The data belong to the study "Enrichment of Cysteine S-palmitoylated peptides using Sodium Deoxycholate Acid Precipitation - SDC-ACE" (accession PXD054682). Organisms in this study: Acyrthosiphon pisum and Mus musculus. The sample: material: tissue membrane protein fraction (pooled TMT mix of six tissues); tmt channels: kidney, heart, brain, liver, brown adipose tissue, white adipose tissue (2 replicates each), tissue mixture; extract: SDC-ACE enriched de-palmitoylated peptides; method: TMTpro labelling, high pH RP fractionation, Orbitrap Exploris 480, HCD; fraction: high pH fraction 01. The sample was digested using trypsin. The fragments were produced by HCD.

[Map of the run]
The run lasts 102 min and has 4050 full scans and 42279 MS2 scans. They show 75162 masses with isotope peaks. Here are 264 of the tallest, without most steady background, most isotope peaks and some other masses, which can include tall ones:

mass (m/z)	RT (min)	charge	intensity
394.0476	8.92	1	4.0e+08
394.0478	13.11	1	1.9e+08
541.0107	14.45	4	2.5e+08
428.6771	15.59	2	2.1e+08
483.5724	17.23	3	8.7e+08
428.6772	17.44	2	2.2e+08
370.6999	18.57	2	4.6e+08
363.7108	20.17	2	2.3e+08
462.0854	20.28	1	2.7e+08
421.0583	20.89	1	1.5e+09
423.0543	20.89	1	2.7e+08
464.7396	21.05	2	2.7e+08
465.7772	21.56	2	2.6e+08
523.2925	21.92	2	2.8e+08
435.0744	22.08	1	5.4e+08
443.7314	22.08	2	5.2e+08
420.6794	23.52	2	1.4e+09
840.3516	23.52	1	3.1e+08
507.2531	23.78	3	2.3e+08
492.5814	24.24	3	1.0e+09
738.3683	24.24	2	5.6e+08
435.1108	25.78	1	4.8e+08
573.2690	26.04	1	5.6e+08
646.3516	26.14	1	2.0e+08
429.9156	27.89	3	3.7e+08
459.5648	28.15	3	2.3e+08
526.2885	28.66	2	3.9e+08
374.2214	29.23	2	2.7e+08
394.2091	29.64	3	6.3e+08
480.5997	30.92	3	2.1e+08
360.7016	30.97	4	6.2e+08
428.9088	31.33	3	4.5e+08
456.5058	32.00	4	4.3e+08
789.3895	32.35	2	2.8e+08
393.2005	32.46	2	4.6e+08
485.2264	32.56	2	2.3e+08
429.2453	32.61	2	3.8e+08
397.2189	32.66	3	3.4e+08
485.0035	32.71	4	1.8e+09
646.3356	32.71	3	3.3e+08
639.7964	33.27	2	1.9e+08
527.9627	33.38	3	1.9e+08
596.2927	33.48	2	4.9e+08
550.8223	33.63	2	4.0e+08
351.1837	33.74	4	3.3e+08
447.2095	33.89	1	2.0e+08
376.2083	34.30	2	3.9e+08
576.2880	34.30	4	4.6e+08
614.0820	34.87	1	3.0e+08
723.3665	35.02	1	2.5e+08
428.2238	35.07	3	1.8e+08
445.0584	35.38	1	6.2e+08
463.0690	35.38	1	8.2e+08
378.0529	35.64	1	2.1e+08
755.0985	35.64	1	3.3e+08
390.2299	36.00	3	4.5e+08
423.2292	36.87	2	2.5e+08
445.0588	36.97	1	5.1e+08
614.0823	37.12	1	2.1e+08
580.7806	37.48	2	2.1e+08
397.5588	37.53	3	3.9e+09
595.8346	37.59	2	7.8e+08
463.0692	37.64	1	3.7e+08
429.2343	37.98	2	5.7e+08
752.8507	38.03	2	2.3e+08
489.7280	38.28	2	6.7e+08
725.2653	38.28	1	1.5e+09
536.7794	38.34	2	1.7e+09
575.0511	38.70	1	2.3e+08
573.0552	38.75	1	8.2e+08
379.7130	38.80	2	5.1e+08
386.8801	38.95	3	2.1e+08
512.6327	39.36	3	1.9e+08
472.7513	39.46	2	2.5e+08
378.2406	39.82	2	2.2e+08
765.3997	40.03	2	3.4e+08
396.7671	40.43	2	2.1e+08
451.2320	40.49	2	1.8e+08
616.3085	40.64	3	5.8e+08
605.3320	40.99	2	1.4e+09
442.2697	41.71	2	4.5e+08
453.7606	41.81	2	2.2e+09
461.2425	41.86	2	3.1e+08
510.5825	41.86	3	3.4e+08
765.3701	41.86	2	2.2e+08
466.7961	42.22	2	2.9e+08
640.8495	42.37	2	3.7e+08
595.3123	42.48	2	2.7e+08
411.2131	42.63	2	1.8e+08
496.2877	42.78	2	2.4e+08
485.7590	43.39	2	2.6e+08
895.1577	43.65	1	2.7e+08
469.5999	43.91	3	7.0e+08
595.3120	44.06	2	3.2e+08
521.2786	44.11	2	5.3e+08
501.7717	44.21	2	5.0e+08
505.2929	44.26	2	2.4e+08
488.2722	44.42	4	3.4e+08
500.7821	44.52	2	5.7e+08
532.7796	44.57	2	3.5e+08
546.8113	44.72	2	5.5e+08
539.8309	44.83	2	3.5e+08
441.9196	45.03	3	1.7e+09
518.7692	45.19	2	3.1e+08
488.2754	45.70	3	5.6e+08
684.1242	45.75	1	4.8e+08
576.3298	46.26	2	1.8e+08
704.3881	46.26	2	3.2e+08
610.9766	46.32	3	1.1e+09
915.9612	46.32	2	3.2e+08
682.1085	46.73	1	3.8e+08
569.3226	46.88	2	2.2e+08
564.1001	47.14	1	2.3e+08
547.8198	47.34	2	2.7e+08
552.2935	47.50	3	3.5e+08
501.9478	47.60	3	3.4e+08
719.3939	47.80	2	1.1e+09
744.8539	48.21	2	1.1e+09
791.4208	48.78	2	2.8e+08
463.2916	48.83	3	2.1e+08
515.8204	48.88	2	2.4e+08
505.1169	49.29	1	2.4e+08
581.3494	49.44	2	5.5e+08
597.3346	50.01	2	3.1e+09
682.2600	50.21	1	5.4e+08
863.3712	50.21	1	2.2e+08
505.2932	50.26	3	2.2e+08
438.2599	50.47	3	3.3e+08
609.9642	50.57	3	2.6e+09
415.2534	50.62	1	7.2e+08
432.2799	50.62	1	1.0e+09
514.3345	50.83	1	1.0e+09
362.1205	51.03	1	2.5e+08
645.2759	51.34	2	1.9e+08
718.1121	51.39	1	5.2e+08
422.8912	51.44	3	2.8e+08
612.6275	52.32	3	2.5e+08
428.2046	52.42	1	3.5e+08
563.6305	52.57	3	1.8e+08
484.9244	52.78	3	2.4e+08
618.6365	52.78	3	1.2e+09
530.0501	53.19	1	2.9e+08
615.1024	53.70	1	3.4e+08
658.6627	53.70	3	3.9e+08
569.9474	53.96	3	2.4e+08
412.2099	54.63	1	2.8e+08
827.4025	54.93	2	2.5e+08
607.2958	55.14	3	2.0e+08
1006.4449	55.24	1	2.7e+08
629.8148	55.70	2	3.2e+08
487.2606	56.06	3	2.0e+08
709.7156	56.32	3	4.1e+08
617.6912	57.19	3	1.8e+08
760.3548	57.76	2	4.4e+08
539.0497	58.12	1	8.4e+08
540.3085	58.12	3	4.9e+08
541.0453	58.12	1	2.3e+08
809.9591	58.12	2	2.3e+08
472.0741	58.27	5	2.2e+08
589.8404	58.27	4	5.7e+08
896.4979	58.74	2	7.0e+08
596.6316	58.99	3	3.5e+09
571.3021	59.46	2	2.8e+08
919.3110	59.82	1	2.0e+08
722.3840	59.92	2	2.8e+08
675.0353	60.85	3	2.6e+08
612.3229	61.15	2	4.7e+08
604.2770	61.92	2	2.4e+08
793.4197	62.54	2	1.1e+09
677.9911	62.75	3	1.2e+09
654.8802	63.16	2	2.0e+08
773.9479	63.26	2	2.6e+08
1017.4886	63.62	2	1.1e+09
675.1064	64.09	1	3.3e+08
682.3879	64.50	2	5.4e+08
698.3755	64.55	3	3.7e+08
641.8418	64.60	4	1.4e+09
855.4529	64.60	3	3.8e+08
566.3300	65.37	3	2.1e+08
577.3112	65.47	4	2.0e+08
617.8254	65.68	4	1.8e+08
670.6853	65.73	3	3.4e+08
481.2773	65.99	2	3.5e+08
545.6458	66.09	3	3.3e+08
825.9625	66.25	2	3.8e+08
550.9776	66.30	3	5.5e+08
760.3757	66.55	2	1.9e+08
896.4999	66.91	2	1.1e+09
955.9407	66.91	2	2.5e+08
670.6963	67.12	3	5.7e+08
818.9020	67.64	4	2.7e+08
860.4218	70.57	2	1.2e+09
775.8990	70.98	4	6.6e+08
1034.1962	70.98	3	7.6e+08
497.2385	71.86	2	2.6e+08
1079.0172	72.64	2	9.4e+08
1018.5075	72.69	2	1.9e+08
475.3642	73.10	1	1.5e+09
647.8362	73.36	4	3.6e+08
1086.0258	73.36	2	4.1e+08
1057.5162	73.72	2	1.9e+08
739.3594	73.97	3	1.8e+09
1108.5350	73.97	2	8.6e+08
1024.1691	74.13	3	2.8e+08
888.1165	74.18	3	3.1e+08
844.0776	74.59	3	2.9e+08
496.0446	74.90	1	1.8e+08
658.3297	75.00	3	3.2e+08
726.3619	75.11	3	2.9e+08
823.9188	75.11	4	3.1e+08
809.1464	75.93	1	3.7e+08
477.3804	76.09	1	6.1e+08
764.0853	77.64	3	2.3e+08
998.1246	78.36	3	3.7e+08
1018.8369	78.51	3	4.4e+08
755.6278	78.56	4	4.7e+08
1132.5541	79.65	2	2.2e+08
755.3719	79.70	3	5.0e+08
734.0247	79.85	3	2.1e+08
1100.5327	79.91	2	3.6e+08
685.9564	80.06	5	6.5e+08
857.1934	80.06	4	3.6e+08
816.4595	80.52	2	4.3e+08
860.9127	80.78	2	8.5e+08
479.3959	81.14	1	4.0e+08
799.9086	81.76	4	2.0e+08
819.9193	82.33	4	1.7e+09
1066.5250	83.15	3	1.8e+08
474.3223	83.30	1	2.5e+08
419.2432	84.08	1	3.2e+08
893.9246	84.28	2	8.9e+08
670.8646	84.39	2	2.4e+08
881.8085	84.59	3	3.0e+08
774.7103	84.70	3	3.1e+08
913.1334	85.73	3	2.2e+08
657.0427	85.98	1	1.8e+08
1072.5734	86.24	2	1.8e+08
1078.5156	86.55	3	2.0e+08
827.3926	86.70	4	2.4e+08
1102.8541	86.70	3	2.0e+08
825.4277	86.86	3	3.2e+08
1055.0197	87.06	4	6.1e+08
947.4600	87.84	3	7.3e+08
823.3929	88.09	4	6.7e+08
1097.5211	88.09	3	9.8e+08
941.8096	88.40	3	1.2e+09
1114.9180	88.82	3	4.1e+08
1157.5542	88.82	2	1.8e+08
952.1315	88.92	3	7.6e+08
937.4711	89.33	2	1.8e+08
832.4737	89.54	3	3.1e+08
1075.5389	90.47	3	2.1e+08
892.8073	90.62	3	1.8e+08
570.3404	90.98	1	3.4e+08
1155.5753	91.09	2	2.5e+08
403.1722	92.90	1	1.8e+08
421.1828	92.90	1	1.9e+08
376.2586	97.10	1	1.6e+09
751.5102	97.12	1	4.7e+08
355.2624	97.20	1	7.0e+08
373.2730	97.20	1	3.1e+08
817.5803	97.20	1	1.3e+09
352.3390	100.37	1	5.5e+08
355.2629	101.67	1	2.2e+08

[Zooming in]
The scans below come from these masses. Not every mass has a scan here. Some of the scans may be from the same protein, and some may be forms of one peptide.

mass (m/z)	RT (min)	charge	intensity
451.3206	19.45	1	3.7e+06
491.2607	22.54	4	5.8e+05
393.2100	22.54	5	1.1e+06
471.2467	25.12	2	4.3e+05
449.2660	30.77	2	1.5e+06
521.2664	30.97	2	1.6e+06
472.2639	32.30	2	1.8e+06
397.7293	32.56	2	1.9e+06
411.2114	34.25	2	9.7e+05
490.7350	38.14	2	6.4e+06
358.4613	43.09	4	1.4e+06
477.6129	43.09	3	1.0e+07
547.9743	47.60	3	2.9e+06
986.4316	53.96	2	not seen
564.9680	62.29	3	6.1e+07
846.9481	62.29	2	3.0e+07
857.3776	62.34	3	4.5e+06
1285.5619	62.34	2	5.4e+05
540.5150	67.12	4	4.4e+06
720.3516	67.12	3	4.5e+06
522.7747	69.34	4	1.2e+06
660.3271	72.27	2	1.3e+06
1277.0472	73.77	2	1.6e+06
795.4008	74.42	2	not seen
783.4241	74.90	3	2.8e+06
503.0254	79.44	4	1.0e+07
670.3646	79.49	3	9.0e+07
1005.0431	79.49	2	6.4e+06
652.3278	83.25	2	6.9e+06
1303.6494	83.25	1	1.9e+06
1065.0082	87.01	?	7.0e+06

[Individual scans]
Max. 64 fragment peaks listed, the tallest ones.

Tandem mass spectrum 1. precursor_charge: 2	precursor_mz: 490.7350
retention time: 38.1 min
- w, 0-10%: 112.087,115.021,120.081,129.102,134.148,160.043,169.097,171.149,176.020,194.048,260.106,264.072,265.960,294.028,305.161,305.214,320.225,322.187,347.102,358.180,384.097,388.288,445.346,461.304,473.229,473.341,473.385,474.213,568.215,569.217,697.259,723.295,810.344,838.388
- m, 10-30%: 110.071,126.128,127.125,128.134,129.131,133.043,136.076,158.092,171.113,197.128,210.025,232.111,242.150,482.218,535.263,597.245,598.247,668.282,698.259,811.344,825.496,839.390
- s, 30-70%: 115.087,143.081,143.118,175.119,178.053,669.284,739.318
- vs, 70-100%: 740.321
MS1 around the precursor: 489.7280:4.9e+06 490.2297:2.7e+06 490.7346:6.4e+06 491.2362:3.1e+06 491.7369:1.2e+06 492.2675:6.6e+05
Peak assignments: 175.119 y1 +R, 322.187 y2 +F, 482.218 y3 +C[Carbamidomethyl], 597.245 y4 +D, 668.282 y5 +A, 739.318 y6 +A, 838.388 y7 +V, 143.081 b2 +AA, 242.150 b3 +V, 158.092 y1-NH3, 305.161 y2-NH3, 115.087 a2, 347.102 internal ADC[Carbamidomethyl], 112.087 Imm-R-NH3, 120.081 Imm-F, 133.043 Imm-C(cam)
Possible sequences: {"AAVAADC[Carbamidomethyl]FR": 0.99}
From: Solute carrier family 12 member 1 (Slc12a1, P55014)

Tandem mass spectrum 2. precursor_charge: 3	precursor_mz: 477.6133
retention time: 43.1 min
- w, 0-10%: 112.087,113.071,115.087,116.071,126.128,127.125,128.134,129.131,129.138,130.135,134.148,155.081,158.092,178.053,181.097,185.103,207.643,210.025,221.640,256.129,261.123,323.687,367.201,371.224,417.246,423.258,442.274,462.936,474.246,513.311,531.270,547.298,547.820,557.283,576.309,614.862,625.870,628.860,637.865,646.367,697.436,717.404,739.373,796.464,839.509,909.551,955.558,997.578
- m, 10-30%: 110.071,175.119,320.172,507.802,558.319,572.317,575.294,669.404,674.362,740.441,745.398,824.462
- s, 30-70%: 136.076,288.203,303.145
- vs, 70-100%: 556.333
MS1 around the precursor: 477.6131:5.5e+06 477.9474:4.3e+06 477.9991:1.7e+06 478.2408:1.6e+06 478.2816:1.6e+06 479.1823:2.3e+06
Peak assignments: 175.119 y1 +R, 288.203 y2 +I, 417.246 y3 +E, 556.333 y10++, 371.224 y10+++, 423.258 y11+++ +R, 320.172 b2 +YR, 474.246 b4 +PG, 575.294 b5 +T, 674.362 b6 +V, 745.398 b7 +A, 572.317 b10++ +LRE, 628.860 b11++ +I, 158.092 y1-NH3, 669.404 y5-NH3, 740.441 y6-NH3, 839.509 y7-NH3, 997.578 y9-NH3, 547.820 y10-NH3++, 625.870 y11-NH3++, 303.145 b2-NH3, 557.283 b5-H2O, 547.298 a5, 646.367 a6, 717.404 a7, 155.081 internal PG, 256.129 internal PGT, 112.087 Imm-R-NH3, 136.076 Imm-Y
Possible sequences: {"YRPGTVALREIR": 0.99}
From: Histone H3.3 (H3-3a, P84244) (or a close relative)

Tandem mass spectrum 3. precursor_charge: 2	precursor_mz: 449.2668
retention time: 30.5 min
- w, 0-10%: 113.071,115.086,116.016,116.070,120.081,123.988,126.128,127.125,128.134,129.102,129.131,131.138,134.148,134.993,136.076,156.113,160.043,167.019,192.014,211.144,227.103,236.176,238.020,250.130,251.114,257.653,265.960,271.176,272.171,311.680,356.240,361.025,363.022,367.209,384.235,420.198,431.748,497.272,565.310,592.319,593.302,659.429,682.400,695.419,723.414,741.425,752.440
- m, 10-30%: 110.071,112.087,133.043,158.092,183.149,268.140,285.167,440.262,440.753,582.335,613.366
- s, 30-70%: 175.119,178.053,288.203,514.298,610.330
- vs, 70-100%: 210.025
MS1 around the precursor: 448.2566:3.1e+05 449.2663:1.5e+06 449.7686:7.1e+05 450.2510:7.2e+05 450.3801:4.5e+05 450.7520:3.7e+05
Peak assignments: 175.119 y1 +R, 288.203 y2 +L, 514.298 y4 +PE, 257.653 y4++, 613.366 y5 +V, 285.167 b2 +QR, 384.235 b3 +V, 610.330 b5 +PE, 723.414 b6 +L, 158.092 y1-NH3, 271.176 y2-NH3, 497.272 y4-NH3, 752.440 y6-NH3, 268.140 b2-NH3, 367.209 b3-NH3, 592.319 b5-H2O, 593.302 b5-NH3, 356.240 a3, 582.335 a5, 695.419 a6, 440.262 parent-H2O++, 440.753 parent-NH3++, 227.103 internal PE, 112.087 Imm-R-NH3
Possible sequences: {"QRVPELR": 0.80, "none of these": 0.20}
From: Solute carrier family 12 member 3 (Slc12a3, P59158), if the peptide is right

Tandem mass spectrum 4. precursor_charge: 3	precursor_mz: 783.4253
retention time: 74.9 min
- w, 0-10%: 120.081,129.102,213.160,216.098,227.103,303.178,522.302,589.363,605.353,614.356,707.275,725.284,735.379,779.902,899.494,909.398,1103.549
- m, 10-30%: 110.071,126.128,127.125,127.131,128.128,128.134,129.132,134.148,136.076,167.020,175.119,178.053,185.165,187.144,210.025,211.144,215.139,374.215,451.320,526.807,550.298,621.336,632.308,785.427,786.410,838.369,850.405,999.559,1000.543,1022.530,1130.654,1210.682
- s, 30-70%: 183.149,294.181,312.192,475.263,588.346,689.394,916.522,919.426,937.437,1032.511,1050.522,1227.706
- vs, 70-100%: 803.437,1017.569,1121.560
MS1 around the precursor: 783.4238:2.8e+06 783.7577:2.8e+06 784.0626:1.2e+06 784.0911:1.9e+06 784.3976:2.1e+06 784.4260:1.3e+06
Peak assignments: 175.119 y1 +R, 303.178 y3 +AG, 374.215 y4 +A, 475.263 y5 +T, 588.346 y6 +I, 689.394 y7 +T, 803.437 y8 +N, 916.522 y9 +L, 1017.569 y10 +T, 1130.654 y11 +I, 1227.706 y12 +P, 614.356 y12++, 213.160 b2 +VI, 550.298 b5 +AEH, 621.336 b6 +A, 735.379 b7 +N, 850.405 b8 +D, 937.437 b9 +S, 1050.522 b10 +L, 1121.560 b11 +A, 785.427 y8-H2O, 786.410 y8-NH3, 899.494 y9-NH3, 999.559 y10-H2O, 1000.543 y10-NH3, 1210.682 y12-NH3, 605.353 y12-H2O++, 919.426 b9-H2O, 1032.511 b10-H2O, 1103.549 b11-H2O, 185.165 a2, 522.302 a5, 1022.530 a10, 183.149 internal PI-CO, 187.144 internal IT-CO, 211.144 internal PI, 215.139 internal IT, 216.098 internal NT, 294.181 internal PIT-H2O, 312.192 internal PIT, 110.071 Imm-H
Possible sequences: {"VIAEHANDSLAPITLNTITAAGR": 0.99}
From: Electron transfer flavoprotein subunit alpha, mitochondrial (Etfa, Q99LC5)

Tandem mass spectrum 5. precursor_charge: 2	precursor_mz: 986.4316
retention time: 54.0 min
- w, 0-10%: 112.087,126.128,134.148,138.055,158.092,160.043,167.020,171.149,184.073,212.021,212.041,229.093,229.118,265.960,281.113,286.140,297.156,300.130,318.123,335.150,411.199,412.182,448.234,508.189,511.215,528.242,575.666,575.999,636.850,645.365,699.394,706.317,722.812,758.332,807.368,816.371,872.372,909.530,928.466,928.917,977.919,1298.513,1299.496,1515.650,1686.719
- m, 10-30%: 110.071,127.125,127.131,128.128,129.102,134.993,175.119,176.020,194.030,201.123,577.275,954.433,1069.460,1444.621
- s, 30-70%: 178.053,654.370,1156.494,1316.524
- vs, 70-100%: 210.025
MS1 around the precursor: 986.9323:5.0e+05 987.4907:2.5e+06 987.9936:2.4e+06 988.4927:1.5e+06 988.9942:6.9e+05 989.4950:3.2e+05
Peak assignments: 175.119 y1 +R, 335.150 y2 +C[Carbamidomethyl], 448.234 y3 +I, 577.275 y4 +E, 706.317 y5 +E, 807.368 y6 +T, 954.433 y7 +F, 1069.460 y8 +D, 1156.494 y9 +S, 1316.524 y10 +C[Carbamidomethyl], 1444.621 y11 +K, 722.812 y11++, 1515.650 y12 +A, 758.332 y12++, 1686.719 y14 +GN, 872.372 y15++ +G, 928.917 y16++ +L, 229.118 b2 +DL, 286.140 b3 +G, 528.242 b6 +GNA, 816.371 b8 +KC[Carbamidomethyl], 158.092 y1-NH3, 318.123 y2-NH3, 1298.513 y10-H2O, 1299.496 y10-NH3, 511.215 b6-NH3, 201.123 a2, 977.919 parent-NH3++, 229.093 internal GGN, 300.130 internal GGNA, 112.087 Imm-R-NH3
Possible sequences: {"DLGGNAKC[Carbamidomethyl]SDFTEEIC[Carbamidomethyl]R": 0.99}
From: Isocitrate dehydrogenase [NAD] subunit alpha, mitochondrial (Idh3a, Q9D6R2)

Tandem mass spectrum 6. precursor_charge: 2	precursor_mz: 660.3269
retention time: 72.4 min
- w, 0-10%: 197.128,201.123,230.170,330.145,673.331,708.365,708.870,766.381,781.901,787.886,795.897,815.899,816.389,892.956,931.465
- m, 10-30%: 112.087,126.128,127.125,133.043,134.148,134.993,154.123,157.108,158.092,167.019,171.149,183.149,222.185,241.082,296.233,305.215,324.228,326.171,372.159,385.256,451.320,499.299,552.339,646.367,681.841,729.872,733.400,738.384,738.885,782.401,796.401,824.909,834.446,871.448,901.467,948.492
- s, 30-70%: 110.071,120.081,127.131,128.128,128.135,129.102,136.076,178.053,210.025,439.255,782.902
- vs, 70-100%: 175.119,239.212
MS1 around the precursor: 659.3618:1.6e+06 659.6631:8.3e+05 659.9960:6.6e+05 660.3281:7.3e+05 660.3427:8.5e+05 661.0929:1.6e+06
Peak assignments: 175.119 y1 +R, 385.256 y3 +PL, 499.299 y4 +N, 646.367 y5 +F, 733.400 y6 +S, 834.446 y7 +T, 948.492 y8 +N, 372.159 b3 +[Gln->pyro-Glu]-QIM[Oxidation], 157.108 y1-H2O, 158.092 y1-NH3, 931.465 y8-NH3, 197.128 a2, 112.087 Imm-R-NH3, 120.081 Imm-F
Possible sequences: {"[Gln->pyro-Glu]-QIM[Oxidation]NTSFNPLR": 0.99}
From: Lipase maturation factor 1 (Lmf1, Q3U3R4)

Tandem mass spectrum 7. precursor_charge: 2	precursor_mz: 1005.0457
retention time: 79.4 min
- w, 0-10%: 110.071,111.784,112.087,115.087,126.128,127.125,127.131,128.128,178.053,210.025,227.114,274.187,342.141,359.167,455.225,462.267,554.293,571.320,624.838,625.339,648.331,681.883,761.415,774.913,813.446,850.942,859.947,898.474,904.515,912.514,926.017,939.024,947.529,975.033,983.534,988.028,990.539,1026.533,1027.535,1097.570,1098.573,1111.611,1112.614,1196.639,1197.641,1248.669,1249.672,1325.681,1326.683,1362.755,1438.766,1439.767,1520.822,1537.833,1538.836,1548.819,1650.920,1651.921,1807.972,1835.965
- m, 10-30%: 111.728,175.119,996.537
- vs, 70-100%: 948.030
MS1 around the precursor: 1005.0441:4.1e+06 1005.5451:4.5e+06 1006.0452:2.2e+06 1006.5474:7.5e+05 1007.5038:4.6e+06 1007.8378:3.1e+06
Peak assignments: 175.119 y1 +R, 274.187 y2 +V, 462.267 y4 +ST, 648.331 y6 +GE, 761.415 y7 +L, 898.474 y8 +H, 1026.533 y9 +Q, 1097.570 y10 +A, 1196.639 y11 +V, 1325.681 y12 +E, 1438.766 y13 +L, 1537.833 y14 +V, 1650.920 y15 +L, 947.529 y17++ +SR, 359.167 b3 +DSR, 571.320 b5 +LV, 813.446 b7 +LE, 912.514 b8 +V, 1111.611 b10 +AQ, 1248.669 b11 +H, 624.838 b11++, 939.024 y17-NH3++, 342.141 b3-NH3, 455.225 b4-NH3, 554.293 b5-NH3, 996.537 parent-NH3++, 110.071 Imm-H, 112.087 Imm-R-NH3, 1027.535 y9 isotope, 1098.573 y10 isotope, 1112.614 b10 isotope
Possible sequences: {"DSRLVLEVAQHLGESTVR": 0.99}
From: ATP synthase F(1) complex catalytic subunit beta, mitochondrial (Atp5f1b, P56480)

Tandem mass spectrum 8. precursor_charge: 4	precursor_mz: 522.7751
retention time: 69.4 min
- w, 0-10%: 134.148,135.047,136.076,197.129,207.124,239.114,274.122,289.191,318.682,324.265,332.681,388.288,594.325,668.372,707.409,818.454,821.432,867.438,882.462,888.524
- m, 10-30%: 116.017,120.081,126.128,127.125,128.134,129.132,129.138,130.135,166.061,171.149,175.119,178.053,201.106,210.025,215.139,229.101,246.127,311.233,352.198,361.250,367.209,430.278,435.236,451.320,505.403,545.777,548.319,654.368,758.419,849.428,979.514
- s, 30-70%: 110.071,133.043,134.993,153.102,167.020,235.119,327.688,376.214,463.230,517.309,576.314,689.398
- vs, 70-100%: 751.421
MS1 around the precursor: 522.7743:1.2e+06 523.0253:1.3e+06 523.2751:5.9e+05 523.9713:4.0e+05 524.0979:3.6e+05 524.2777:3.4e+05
Peak assignments: 175.119 y1 +R, 430.278 y4 +AIA, 517.309 y5 +S, 654.368 y6 +H, 327.688 y6++, 751.421 y7 +P, 376.214 y7++, 882.462 y8 +M, 979.514 y9 +P, 594.325 b5, 707.409 b6 +L, 867.438 b7 +C[Carbamidomethyl], 318.682 y6-H2O++, 367.209 y7-H2O++, 545.777 y10-H2O++, 463.230 b4-H2O, 576.314 b5-H2O, 689.398 b6-H2O, 849.428 b7-H2O, 215.139 a2, 201.106 internal PM-CO, 207.124 internal PH-CO, 229.101 internal PM, 235.119 internal PH, 239.114 internal TH, 246.127 internal LC[Carbamidomethyl]-CO, 274.122 internal LC[Carbamidomethyl], 352.198 internal ITH, 110.071 Imm-H, 133.043 Imm-C(cam)
Possible sequences: {"EITHLLC[Carbamidomethyl]IEPMPHSAIAR": 0.99}
From: E3 ubiquitin-protein ligase UBR1 (Ubr1, O70481)

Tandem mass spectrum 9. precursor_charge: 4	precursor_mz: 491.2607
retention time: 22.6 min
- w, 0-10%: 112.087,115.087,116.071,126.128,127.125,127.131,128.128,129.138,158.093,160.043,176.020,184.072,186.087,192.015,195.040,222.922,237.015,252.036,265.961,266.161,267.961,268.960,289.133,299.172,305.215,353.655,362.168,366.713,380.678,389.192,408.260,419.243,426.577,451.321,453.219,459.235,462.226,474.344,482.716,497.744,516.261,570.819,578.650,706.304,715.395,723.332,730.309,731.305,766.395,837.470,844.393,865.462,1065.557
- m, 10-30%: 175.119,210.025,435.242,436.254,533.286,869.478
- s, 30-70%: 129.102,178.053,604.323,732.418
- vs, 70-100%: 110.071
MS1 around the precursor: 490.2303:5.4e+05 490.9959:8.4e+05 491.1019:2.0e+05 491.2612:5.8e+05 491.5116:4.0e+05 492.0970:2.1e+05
Peak assignments: 175.119 y1 +R, 419.243 y3 +IM, 533.286 y4 +N, 604.323 y5 +A, 732.418 y6 +K, 366.713 y6++, 869.478 y7 +H, 435.242 y7++, 570.819 y10++ +TAV, 578.650 y15+++, 723.332 b6, 362.168 b6++, 462.226 b8++ +VT, 497.744 b9++ +A, 158.093 y1-NH3, 289.133 y2-NH3, 516.261 y4-NH3, 715.395 y6-NH3, 706.304 b6-NH3, 353.655 b6-NH3++, 453.219 b8-H2O++, 186.087 internal AN, 266.161 internal HK, 299.172 internal ANI, 110.071 Imm-H, 112.087 Imm-R-NH3
Possible sequences: {"NNHRSNVTAVHKANIMR": 0.99}
From: Isocitrate dehydrogenase [NAD] subunit alpha, mitochondrial (Idh3a, Q9D6R2)

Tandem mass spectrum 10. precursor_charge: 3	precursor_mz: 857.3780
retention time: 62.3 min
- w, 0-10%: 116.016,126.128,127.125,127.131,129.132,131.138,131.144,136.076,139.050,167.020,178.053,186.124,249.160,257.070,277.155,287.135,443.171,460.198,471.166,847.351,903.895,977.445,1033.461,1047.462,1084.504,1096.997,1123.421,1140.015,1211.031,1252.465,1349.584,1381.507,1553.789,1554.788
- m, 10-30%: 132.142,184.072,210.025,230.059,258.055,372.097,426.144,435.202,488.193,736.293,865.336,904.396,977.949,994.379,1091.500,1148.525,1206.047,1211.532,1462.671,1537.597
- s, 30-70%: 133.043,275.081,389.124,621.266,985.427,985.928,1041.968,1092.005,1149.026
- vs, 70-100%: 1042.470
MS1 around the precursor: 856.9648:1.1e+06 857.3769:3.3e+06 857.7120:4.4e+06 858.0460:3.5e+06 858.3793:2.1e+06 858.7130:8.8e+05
Peak assignments: 435.202 y3 +MRE, 621.266 y5 +GE, 736.293 y6 +D, 865.336 y7 +E, 994.379 y8 +E, 1123.421 y9 +E, 1252.465 y10 +E, 1381.507 y11 +E, 1537.597 y13 +GV, 847.351 y14++ +R, 903.895 y15++ +I, 985.427 y16++ +Y, 1041.968 y17++ +L, 1091.500 y18++ +V, 1148.525 y19++ +N, 275.081 b2 +C[Carbamidomethyl]N, 389.124 b3 +N, 488.193 b4 +V, 287.135 y2-NH3, 1033.461 y17-NH3++, 1140.015 y19-NH3++, 257.070 b2-H2O, 258.055 b2-NH3, 372.097 b3-NH3, 471.166 b4-NH3, 133.043 a1, 460.198 a4, 249.160 internal LY-CO, 277.155 internal LY, 136.076 Imm-Y, 904.396 y15++ isotope, 985.928 y16++ isotope, 1042.470 y17++ isotope, 1092.005 y18++ isotope, 1149.026 y19++ isotope
Possible sequences: {"C[Carbamidomethyl]NNVLYIRGVEEEEEDGEMRE": 0.99}
From: Small nuclear ribonucleoprotein F (Snrpf, P62307)

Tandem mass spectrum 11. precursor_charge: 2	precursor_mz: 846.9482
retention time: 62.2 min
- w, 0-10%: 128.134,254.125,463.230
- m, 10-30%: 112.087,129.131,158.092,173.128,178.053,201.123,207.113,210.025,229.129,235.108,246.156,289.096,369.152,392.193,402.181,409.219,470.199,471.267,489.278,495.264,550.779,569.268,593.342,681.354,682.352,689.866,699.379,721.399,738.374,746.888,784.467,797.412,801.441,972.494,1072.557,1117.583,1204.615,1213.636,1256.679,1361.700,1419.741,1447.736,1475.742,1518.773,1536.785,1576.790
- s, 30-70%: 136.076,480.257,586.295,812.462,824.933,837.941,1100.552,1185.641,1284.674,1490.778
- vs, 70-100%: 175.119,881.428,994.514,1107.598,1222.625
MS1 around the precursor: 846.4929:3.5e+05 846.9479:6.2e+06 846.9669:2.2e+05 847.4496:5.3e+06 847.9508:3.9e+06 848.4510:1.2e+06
Peak assignments: 175.119 y1 +R, 246.156 y2 +A, 409.219 y3 +Y, 480.257 y4 +A, 593.342 y5 +I, 721.399 y6 +Q, 881.428 y7 +C[Carbamidomethyl], 994.514 y8 +I, 1107.598 y9 +I, 1222.625 y10 +D, 689.866 y11++ +R, 746.888 y12++ +N, 797.412 y13++ +T, 201.123 b2 +VT, 471.267 b4 +NR, 586.295 b5 +D, 699.379 b6 +I, 812.462 b7 +I, 972.494 b8 +C[Carbamidomethyl], 1100.552 b9 +Q, 550.779 b9++, 1213.636 b10 +I, 1284.674 b11 +A, 1447.736 b12 +Y, 1518.773 b13 +A, 158.092 y1-NH3, 229.129 y2-NH3, 392.193 y3-NH3, 463.230 y4-NH3, 1204.615 y10-H2O, 1361.700 y11-NH3, 681.354 y11-NH3++, 1475.742 y12-NH3, 738.374 y12-NH3++, 1576.790 y13-NH3, 569.268 b5-NH3, 682.352 b6-NH3, 173.128 a2, 784.467 a7, 1072.557 a9, 1185.641 a10, 1256.679 a11, 1419.741 a12, 1490.778 a13, 837.941 parent-H2O++, 207.113 internal AY-CO, 235.108 internal AY, 289.096 internal C[Carbamidomethyl]Q, 402.181 internal IC[Carbamidomethyl]Q, 112.087 Imm-R-NH3, 136.076 Imm-Y
Possible sequences: {"VTNRDIIC[Carbamidomethyl]QIAYAR": 0.99}
From: Large ribosomal subunit protein uL18 (Rpl5, P47962)

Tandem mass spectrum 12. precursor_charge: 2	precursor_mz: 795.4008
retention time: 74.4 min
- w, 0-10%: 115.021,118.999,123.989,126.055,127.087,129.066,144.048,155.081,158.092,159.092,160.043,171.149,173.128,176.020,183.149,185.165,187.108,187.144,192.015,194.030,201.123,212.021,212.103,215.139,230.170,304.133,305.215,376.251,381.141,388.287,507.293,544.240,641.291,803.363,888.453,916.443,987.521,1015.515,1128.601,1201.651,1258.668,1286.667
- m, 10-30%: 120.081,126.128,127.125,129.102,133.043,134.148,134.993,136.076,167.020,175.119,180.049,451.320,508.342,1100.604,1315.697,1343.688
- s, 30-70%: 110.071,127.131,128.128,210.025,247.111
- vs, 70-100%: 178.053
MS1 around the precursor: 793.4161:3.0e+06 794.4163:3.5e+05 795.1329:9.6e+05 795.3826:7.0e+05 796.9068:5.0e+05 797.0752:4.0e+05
Peak assignments: 247.111 y2 +PM, 304.133 y3 +G, 803.363 b6, 916.443 b7 +I, 1015.515 b8 +V, 1128.601 b9 +L, 1286.667 b11 +TG, 1343.688 b12 +G, 888.453 a7, 987.521 a8, 1100.604 a9, 1258.668 a11, 1315.697 a12, 120.081 Imm-F, 133.043 Imm-C(cam)
Possible sequences: {"NFRPQC[Carbamidomethyl]IVLTGGPM": 0.85, "none of these": 0.15}
From: Solute carrier family 12 member 1 (Slc12a1, P55014)

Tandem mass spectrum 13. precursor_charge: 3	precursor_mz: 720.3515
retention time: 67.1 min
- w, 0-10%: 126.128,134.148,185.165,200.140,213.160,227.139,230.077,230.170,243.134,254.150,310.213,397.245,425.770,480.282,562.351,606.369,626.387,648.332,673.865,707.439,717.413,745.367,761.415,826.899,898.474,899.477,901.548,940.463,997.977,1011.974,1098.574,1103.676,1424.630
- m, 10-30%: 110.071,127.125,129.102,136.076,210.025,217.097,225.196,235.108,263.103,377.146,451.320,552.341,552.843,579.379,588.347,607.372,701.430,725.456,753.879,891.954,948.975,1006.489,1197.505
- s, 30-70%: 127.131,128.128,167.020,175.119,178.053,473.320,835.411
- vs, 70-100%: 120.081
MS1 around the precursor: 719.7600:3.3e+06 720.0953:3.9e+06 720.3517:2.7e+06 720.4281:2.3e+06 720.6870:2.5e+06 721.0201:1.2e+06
Peak assignments: 175.119 y1 +R, 473.320 y4 +GLK, 588.347 y5 +D, 701.430 y6 +L, 901.548 y8 +SI, 673.865 y11++ +C[Carbamidomethyl]RE, 753.879 y12++ +C[Carbamidomethyl], 835.411 y13++ +Y, 891.954 y14++ +L, 948.975 y15++ +N, 1006.489 y16++ +D, 263.103 b2 +FD, 377.146 b3 +N, 200.140 y3-NH3++, 745.367 y12-NH3++, 826.899 y13-NH3++, 940.463 y15-NH3++, 997.977 y16-NH3++, 235.108 a2, 230.077 internal DN, 120.081 Imm-F, 136.076 Imm-Y
Possible sequences: {"FDNLYC[Carbamidomethyl]C[Carbamidomethyl]RESILDGLKR": 0.99}
From: Putative adenosylhomocysteinase 3 (Ahcyl2, Q68FL4) (or a close relative)

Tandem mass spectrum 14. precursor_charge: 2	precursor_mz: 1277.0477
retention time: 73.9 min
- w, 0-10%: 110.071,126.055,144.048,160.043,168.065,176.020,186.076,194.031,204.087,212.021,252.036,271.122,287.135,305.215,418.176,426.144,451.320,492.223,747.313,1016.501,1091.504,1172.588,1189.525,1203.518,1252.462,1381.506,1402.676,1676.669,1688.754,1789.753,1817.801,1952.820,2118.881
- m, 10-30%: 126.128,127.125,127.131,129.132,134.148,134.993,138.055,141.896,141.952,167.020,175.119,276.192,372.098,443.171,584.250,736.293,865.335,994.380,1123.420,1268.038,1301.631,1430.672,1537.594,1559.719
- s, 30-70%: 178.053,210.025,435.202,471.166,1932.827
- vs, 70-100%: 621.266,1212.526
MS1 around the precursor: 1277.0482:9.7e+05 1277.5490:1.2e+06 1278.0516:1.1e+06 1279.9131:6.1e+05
Peak assignments: 435.202 y3 +MRE, 621.266 y5 +GE, 736.293 y6 +D, 865.335 y7 +E, 994.380 y8 +E, 1123.420 y9 +E, 1252.462 y10 +E, 1381.506 y11 +E, 1537.594 y13 +GV, 1091.504 y18++, 372.098 b3 +C[Carbamidomethyl]N[Ammonia-loss]N, 471.166 b4 +V, 584.250 b5 +L, 747.313 b6 +Y, 1016.501 b8 +IR, 1172.588 b10 +GV, 1301.631 b11 +E, 1430.672 b12 +E, 1559.719 b13 +E, 1688.754 b14 +E, 1817.801 b15 +E, 1932.827 b16 +D, 2118.881 b18 +GE, 1203.518 b20++ +MR, 287.135 y2-NH3, 418.176 y3-NH3, 1676.669 y14-NH3, 1789.753 y15-NH3, 1952.820 y16-NH3, 443.171 a4, 1402.676 a12, 1268.038 parent-H2O++
Possible sequences: {"C[Carbamidomethyl]N[Ammonia-loss]NVLYIRGVEEEEEDGEMRE": 0.35, "C[Carbamidomethyl]NN[Ammonia-loss]VLYIRGVEEEEEDGEMRE": 0.35, "none of these": 0.30}
From: Small nuclear ribonucleoprotein F (Snrpf, P62307), if the peptide is right

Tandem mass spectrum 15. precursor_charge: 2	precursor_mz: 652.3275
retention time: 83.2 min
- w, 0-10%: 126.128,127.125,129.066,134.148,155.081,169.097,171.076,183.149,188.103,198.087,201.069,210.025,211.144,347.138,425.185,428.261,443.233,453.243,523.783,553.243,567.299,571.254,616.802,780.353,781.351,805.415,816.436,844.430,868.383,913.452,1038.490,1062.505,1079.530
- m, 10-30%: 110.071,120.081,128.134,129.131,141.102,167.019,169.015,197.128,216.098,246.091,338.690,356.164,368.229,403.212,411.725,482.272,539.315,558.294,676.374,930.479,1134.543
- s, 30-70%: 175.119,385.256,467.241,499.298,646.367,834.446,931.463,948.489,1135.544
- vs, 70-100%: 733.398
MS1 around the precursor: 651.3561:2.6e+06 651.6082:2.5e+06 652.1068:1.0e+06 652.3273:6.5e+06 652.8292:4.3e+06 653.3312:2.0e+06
Relative to scan 6, this peptide measures about 16.00 Da lighter. Recurring here: scan 6's y1, y3, y4, y5, y6, y7 and y8. Shifted by that mass: scan 6's b3 to 356.164.
Peak assignments: 175.119 y1 +R, 385.256 y3 +PL, 499.298 y4 +N, 646.367 y5 +F, 733.398 y6 +S, 834.446 y7 +T, 948.489 y8 +N, 1079.530 y9 +M, 356.164 b3 +[Gln->pyro-Glu]-QIM, 571.254 b5 +NT, 368.229 y3-NH3, 482.272 y4-NH3, 816.436 y7-H2O, 930.479 y8-H2O, 931.463 y8-NH3, 1062.505 y9-NH3, 553.243 b5-H2O, 197.128 a2, 183.149 internal PL-CO, 188.103 internal NT-CO, 198.087 internal NT-H2O, 211.144 internal PL, 216.098 internal NT, 246.091 internal MN, 347.138 internal MNT, 120.081 Imm-F
Possible sequences: {"[Gln->pyro-Glu]-QIMNTSFNPLR": 0.99}
From: Lipase maturation factor 1 (Lmf1, Q3U3R4)

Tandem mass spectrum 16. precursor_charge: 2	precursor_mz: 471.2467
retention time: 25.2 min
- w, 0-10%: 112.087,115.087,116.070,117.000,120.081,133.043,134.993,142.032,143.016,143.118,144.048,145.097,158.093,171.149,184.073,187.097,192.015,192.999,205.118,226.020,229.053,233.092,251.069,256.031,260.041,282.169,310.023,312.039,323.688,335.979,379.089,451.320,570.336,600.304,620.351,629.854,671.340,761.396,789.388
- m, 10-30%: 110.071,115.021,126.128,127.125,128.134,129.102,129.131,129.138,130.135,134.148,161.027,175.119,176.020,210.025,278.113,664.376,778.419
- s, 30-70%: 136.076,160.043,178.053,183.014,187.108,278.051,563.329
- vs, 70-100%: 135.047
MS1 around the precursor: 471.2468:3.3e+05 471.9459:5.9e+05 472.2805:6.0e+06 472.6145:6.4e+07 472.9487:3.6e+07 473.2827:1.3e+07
Peak assignments: 175.119 y1 +R, 563.329 y4 +PKY, 282.169 y4++, 664.376 y5 +T, 778.419 y6 +N, 278.113 b2 +YN, 158.093 y1-NH3, 323.688 y5-H2O++, 761.396 y6-NH3, 112.087 Imm-R-NH3, 136.076 Imm-Y
Possible sequences: {"YNTPKYR": 0.95}
From: Large ribosomal subunit protein uL18 (Rpl5, P47962)

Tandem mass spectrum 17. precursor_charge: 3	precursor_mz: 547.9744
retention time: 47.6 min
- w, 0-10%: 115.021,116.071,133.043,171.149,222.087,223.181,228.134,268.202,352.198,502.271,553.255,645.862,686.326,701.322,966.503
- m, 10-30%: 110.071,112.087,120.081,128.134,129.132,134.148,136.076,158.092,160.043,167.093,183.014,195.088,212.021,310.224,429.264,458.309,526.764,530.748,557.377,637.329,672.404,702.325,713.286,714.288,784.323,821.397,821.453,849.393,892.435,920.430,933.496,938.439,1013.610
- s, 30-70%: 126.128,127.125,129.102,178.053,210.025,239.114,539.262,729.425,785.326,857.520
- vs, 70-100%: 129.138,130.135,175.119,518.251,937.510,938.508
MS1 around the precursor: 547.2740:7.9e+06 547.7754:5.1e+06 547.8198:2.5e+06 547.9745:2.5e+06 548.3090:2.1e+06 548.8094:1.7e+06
Peak assignments: 175.119 y1 +R, 458.309 y4 +AVI, 557.377 y5 +V, 672.404 y6 +D, 729.425 y7 +G, 857.520 y8 +K, 429.264 y8++, 1013.610 y10 +GV, 645.862 y12++ +NY, 239.114 b2 +TH, 352.198 b3 +I, 686.326 b6 +NYG, 158.092 y1-NH3, 821.453 parent++, 110.071 Imm-H, 112.087 Imm-R-NH3, 136.076 Imm-Y
Possible sequences: {"THINYGVKGDVAVIR": 0.99}
From: Trifunctional enzyme subunit alpha, mitochondrial (Hadha, Q8BMS1)

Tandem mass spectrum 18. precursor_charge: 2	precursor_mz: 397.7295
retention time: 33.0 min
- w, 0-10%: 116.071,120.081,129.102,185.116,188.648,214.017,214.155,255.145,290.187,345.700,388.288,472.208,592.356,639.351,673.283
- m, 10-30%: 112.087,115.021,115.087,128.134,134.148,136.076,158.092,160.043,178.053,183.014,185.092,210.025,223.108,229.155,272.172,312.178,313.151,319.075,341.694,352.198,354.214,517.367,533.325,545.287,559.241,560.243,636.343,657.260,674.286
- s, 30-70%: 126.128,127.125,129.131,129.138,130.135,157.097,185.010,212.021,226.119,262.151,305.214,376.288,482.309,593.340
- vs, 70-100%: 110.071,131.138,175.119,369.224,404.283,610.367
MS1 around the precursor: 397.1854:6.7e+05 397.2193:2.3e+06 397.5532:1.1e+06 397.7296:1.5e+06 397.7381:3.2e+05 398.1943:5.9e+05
Peak assignments: 175.119 y1 +R, 272.172 y2 +P, 369.224 y3 +P, 482.309 y4 +L, 610.367 y5 +Q, 354.214 y6++ +P, 185.092 b2 +SP, 313.151 b3 +Q, 158.092 y1-NH3, 255.145 y2-NH3, 352.198 y3-NH3, 593.340 y5-NH3, 345.700 y6-NH3++, 157.097 a2, 112.087 Imm-R-NH3
Possible sequences: {"SPQLPPR": 0.99}
From: Sodium-dependent phosphate transport protein 2A (Slc34a1, Q60825)

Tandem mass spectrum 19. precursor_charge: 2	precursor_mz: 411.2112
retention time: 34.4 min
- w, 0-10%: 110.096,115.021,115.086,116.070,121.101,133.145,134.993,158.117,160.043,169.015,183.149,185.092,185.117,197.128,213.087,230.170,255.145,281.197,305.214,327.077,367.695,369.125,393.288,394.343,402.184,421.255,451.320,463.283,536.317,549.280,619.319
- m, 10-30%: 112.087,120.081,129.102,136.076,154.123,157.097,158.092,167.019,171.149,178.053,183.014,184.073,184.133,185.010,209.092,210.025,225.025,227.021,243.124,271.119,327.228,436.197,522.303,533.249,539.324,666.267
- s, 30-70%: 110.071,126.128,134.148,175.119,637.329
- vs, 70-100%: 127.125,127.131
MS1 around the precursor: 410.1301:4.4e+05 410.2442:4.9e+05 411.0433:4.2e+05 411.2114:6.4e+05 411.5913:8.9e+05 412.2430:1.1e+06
Peak assignments: 175.119 y1 +R, 421.255 y3 +FV, 522.303 y4 +T, 637.329 y5 +D, 367.695 y6++ +P, 185.092 b2 +SP, 158.092 y1-NH3, 619.319 y5-H2O, 157.097 a2, 112.087 Imm-R-NH3, 120.081 Imm-F
Possible sequences: {"SPDTFVR": 0.98}
From: Electron transfer flavoprotein subunit alpha, mitochondrial (Etfa, Q99LC5)

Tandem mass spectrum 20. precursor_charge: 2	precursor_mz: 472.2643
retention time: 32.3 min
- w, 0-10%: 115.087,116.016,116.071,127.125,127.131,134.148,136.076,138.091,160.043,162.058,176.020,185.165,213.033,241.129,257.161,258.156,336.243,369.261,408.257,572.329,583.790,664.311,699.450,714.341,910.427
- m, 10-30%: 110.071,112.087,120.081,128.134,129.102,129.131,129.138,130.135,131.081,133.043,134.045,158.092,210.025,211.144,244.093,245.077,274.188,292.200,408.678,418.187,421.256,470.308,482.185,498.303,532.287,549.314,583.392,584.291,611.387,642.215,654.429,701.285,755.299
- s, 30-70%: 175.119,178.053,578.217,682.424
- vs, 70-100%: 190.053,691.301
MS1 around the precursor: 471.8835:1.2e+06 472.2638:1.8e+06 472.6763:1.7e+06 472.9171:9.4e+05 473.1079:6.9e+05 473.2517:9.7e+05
Peak assignments: 134.045 y1 +D, 369.261 b3 +LVR, 498.303 b4 +E, 611.387 b5 +I, 682.424 b6 +A, 244.093 y2-H2O, 245.077 y2-NH3, 714.341 y6-NH3, 185.165 a2, 470.308 a4, 583.392 a5, 654.429 a6, 112.087 Imm-R-NH3
Possible sequences: {"LVREIAQD": 0.80, "none of these": 0.20}
From: Histone H3.3 (H3-3a, P84244) (or a close relative), if the peptide is right

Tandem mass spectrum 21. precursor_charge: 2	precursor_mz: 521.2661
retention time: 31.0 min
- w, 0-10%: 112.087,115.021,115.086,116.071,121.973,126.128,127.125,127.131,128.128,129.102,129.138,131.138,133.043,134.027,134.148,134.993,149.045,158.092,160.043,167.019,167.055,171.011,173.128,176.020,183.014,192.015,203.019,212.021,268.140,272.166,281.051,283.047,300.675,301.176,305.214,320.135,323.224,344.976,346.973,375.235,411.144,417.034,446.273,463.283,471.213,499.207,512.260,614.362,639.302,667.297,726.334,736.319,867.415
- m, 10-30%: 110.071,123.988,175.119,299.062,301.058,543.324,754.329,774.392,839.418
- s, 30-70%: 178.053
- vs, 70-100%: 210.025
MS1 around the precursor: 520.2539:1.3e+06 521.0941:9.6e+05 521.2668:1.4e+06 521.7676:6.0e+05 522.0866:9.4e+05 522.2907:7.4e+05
Peak assignments: 175.119 y1 +R, 375.235 y3 +SI, 446.273 y4 +A, 543.324 y5 +P, 272.166 y5++, 614.362 y6 +A, 774.392 y7 +C[Carbamidomethyl], 268.140 b2 +[Gln->pyro-Glu]-QR, 499.207 b4 +C[Carbamidomethyl]A, 667.297 b6 +PA, 754.329 b7 +S, 867.415 b8 +I, 158.092 y1-NH3, 411.144 b3-NH3, 736.319 b7-H2O, 471.213 a4, 639.302 a6, 726.334 a7, 839.418 a8, 512.260 parent-H2O++, 112.087 Imm-R-NH3, 133.043 Imm-C(cam)
Possible sequences: {"[Gln->pyro-Glu]-QRC[Carbamidomethyl]APASIR": 0.99}
From: Alkyldihydroxyacetonephosphate synthase, peroxisomal (Agps, Q8C0I1)

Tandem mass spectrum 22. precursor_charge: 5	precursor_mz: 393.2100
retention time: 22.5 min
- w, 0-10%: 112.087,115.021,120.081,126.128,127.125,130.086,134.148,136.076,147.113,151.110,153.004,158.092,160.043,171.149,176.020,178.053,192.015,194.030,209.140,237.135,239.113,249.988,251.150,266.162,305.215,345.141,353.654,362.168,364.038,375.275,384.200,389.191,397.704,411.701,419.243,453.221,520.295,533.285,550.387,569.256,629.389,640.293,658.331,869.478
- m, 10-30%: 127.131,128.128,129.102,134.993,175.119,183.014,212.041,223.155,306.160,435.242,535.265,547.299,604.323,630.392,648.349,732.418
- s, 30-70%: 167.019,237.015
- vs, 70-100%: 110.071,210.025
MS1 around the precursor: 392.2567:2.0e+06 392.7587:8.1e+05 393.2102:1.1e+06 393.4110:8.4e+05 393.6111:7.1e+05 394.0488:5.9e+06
Same neutral mass as scan 9, at another charge and at about the same time. Shared peaks include scan 9's b6++, y1, y3, y4, y5, y6, y7 and y7++.
Peak assignments: 175.119 y1 +R, 306.160 y2 +M, 419.243 y3 +I, 533.285 y4 +N, 604.323 y5 +A, 732.418 y6 +K, 869.478 y7 +H, 435.242 y7++, 520.295 y9++ +AV, 362.168 b6++, 411.701 b7++ +V, 158.092 y1-NH3, 353.654 b6-NH3++, 453.221 b8-H2O++, 110.071 Imm-H, 112.087 Imm-R-NH3
Possible sequences: {"NNHRSNVTAVHKANIMR": 0.99}
From: Isocitrate dehydrogenase [NAD] subunit alpha, mitochondrial (Idh3a, Q9D6R2)

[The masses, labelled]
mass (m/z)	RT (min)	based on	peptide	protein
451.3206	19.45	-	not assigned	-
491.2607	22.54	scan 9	NNHRSNVTAVHKANIMR	Idh3a
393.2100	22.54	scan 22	NNHRSNVTAVHKANIMR	Idh3a
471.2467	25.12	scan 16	YNTPKYR	Rpl5
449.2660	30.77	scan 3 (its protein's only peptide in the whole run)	QRVPELR (uncertain)	Slc12a3, if the peptide is right (rests on one peptide)
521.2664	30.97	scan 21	[Gln->pyro-Glu]-QRC[Carbamidomethyl]APASIR	Agps
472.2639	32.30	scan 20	LVREIAQD (uncertain)	H3-3a (or a close relative), if the peptide is right
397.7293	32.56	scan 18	SPQLPPR	Slc34a1
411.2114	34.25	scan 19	SPDTFVR	Etfa
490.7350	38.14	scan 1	AAVAADC[Carbamidomethyl]FR	Slc12a1
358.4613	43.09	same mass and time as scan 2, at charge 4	YRPGTVALREIR	H3-3a (or a close relative)
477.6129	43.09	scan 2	YRPGTVALREIR	H3-3a (or a close relative)
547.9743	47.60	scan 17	THINYGVKGDVAVIR	Hadha
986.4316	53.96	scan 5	DLGGNAKC[Carbamidomethyl]SDFTEEIC[Carbamidomethyl]R	Idh3a
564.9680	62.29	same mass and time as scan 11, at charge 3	VTNRDIIC[Carbamidomethyl]QIAYAR	Rpl5
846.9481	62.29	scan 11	VTNRDIIC[Carbamidomethyl]QIAYAR	Rpl5
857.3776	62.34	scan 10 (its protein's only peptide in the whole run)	C[Carbamidomethyl]NNVLYIRGVEEEEEDGEMRE	Snrpf (rests on one peptide)
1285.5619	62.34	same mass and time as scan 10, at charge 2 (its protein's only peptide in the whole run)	C[Carbamidomethyl]NNVLYIRGVEEEEEDGEMRE	Snrpf (rests on one peptide)
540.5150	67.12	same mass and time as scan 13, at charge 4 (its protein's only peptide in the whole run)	FDNLYC[Carbamidomethyl]C[Carbamidomethyl]RESILDGLKR	Ahcyl2 (or a close relative) (rests on one peptide)
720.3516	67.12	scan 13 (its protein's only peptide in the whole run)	FDNLYC[Carbamidomethyl]C[Carbamidomethyl]RESILDGLKR	Ahcyl2 (or a close relative) (rests on one peptide)
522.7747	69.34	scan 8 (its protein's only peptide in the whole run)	EITHLLC[Carbamidomethyl]IEPMPHSAIAR	Ubr1 (rests on one peptide)
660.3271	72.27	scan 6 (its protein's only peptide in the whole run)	[Gln->pyro-Glu]-QIM[Oxidation]NTSFNPLR	Lmf1 (rests on one peptide)
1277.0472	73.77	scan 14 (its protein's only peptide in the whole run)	C[Carbamidomethyl]N[Ammonia-loss]NVLYIRGVEEEEEDGEMRE (only a guess)	Snrpf, if the peptide is right (rests on one peptide)
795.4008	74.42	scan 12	NFRPQC[Carbamidomethyl]IVLTGGPM	Slc12a1
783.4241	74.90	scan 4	VIAEHANDSLAPITLNTITAAGR	Etfa
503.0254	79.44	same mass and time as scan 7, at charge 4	DSRLVLEVAQHLGESTVR	Atp5f1b
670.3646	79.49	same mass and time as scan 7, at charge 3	DSRLVLEVAQHLGESTVR	Atp5f1b
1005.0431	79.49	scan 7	DSRLVLEVAQHLGESTVR	Atp5f1b
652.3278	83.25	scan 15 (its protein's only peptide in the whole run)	[Gln->pyro-Glu]-QIMNTSFNPLR	Lmf1 (rests on one peptide)
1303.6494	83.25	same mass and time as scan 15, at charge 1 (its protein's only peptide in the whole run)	[Gln->pyro-Glu]-QIMNTSFNPLR	Lmf1 (rests on one peptide)
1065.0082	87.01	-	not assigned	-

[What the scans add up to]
- Scans 1 and 12: 2 peptides of Solute carrier family 12 member 1 (Slc12a1, P55014). These scans cover residues 675-688 and 745-753 of its 1095 residues.
- Scans 4 and 19: 2 peptides of Electron transfer flavoprotein subunit alpha, mitochondrial (Etfa, Q99LC5). These scans cover residues 24-46 and 140-146 of its 333 residues.
- Scans 5, 9 and 22: 2 peptides of Isocitrate dehydrogenase [NAD] subunit alpha, mitochondrial (Idh3a, Q9D6R2). These scans cover residues 189-205 and 344-360 of its 366 residues.
- Scans 11 and 16: 2 peptides of Large ribosomal subunit protein uL18 (Rpl5, P47962). These scans cover residues 44-50 and 55-68 of its 297 residues.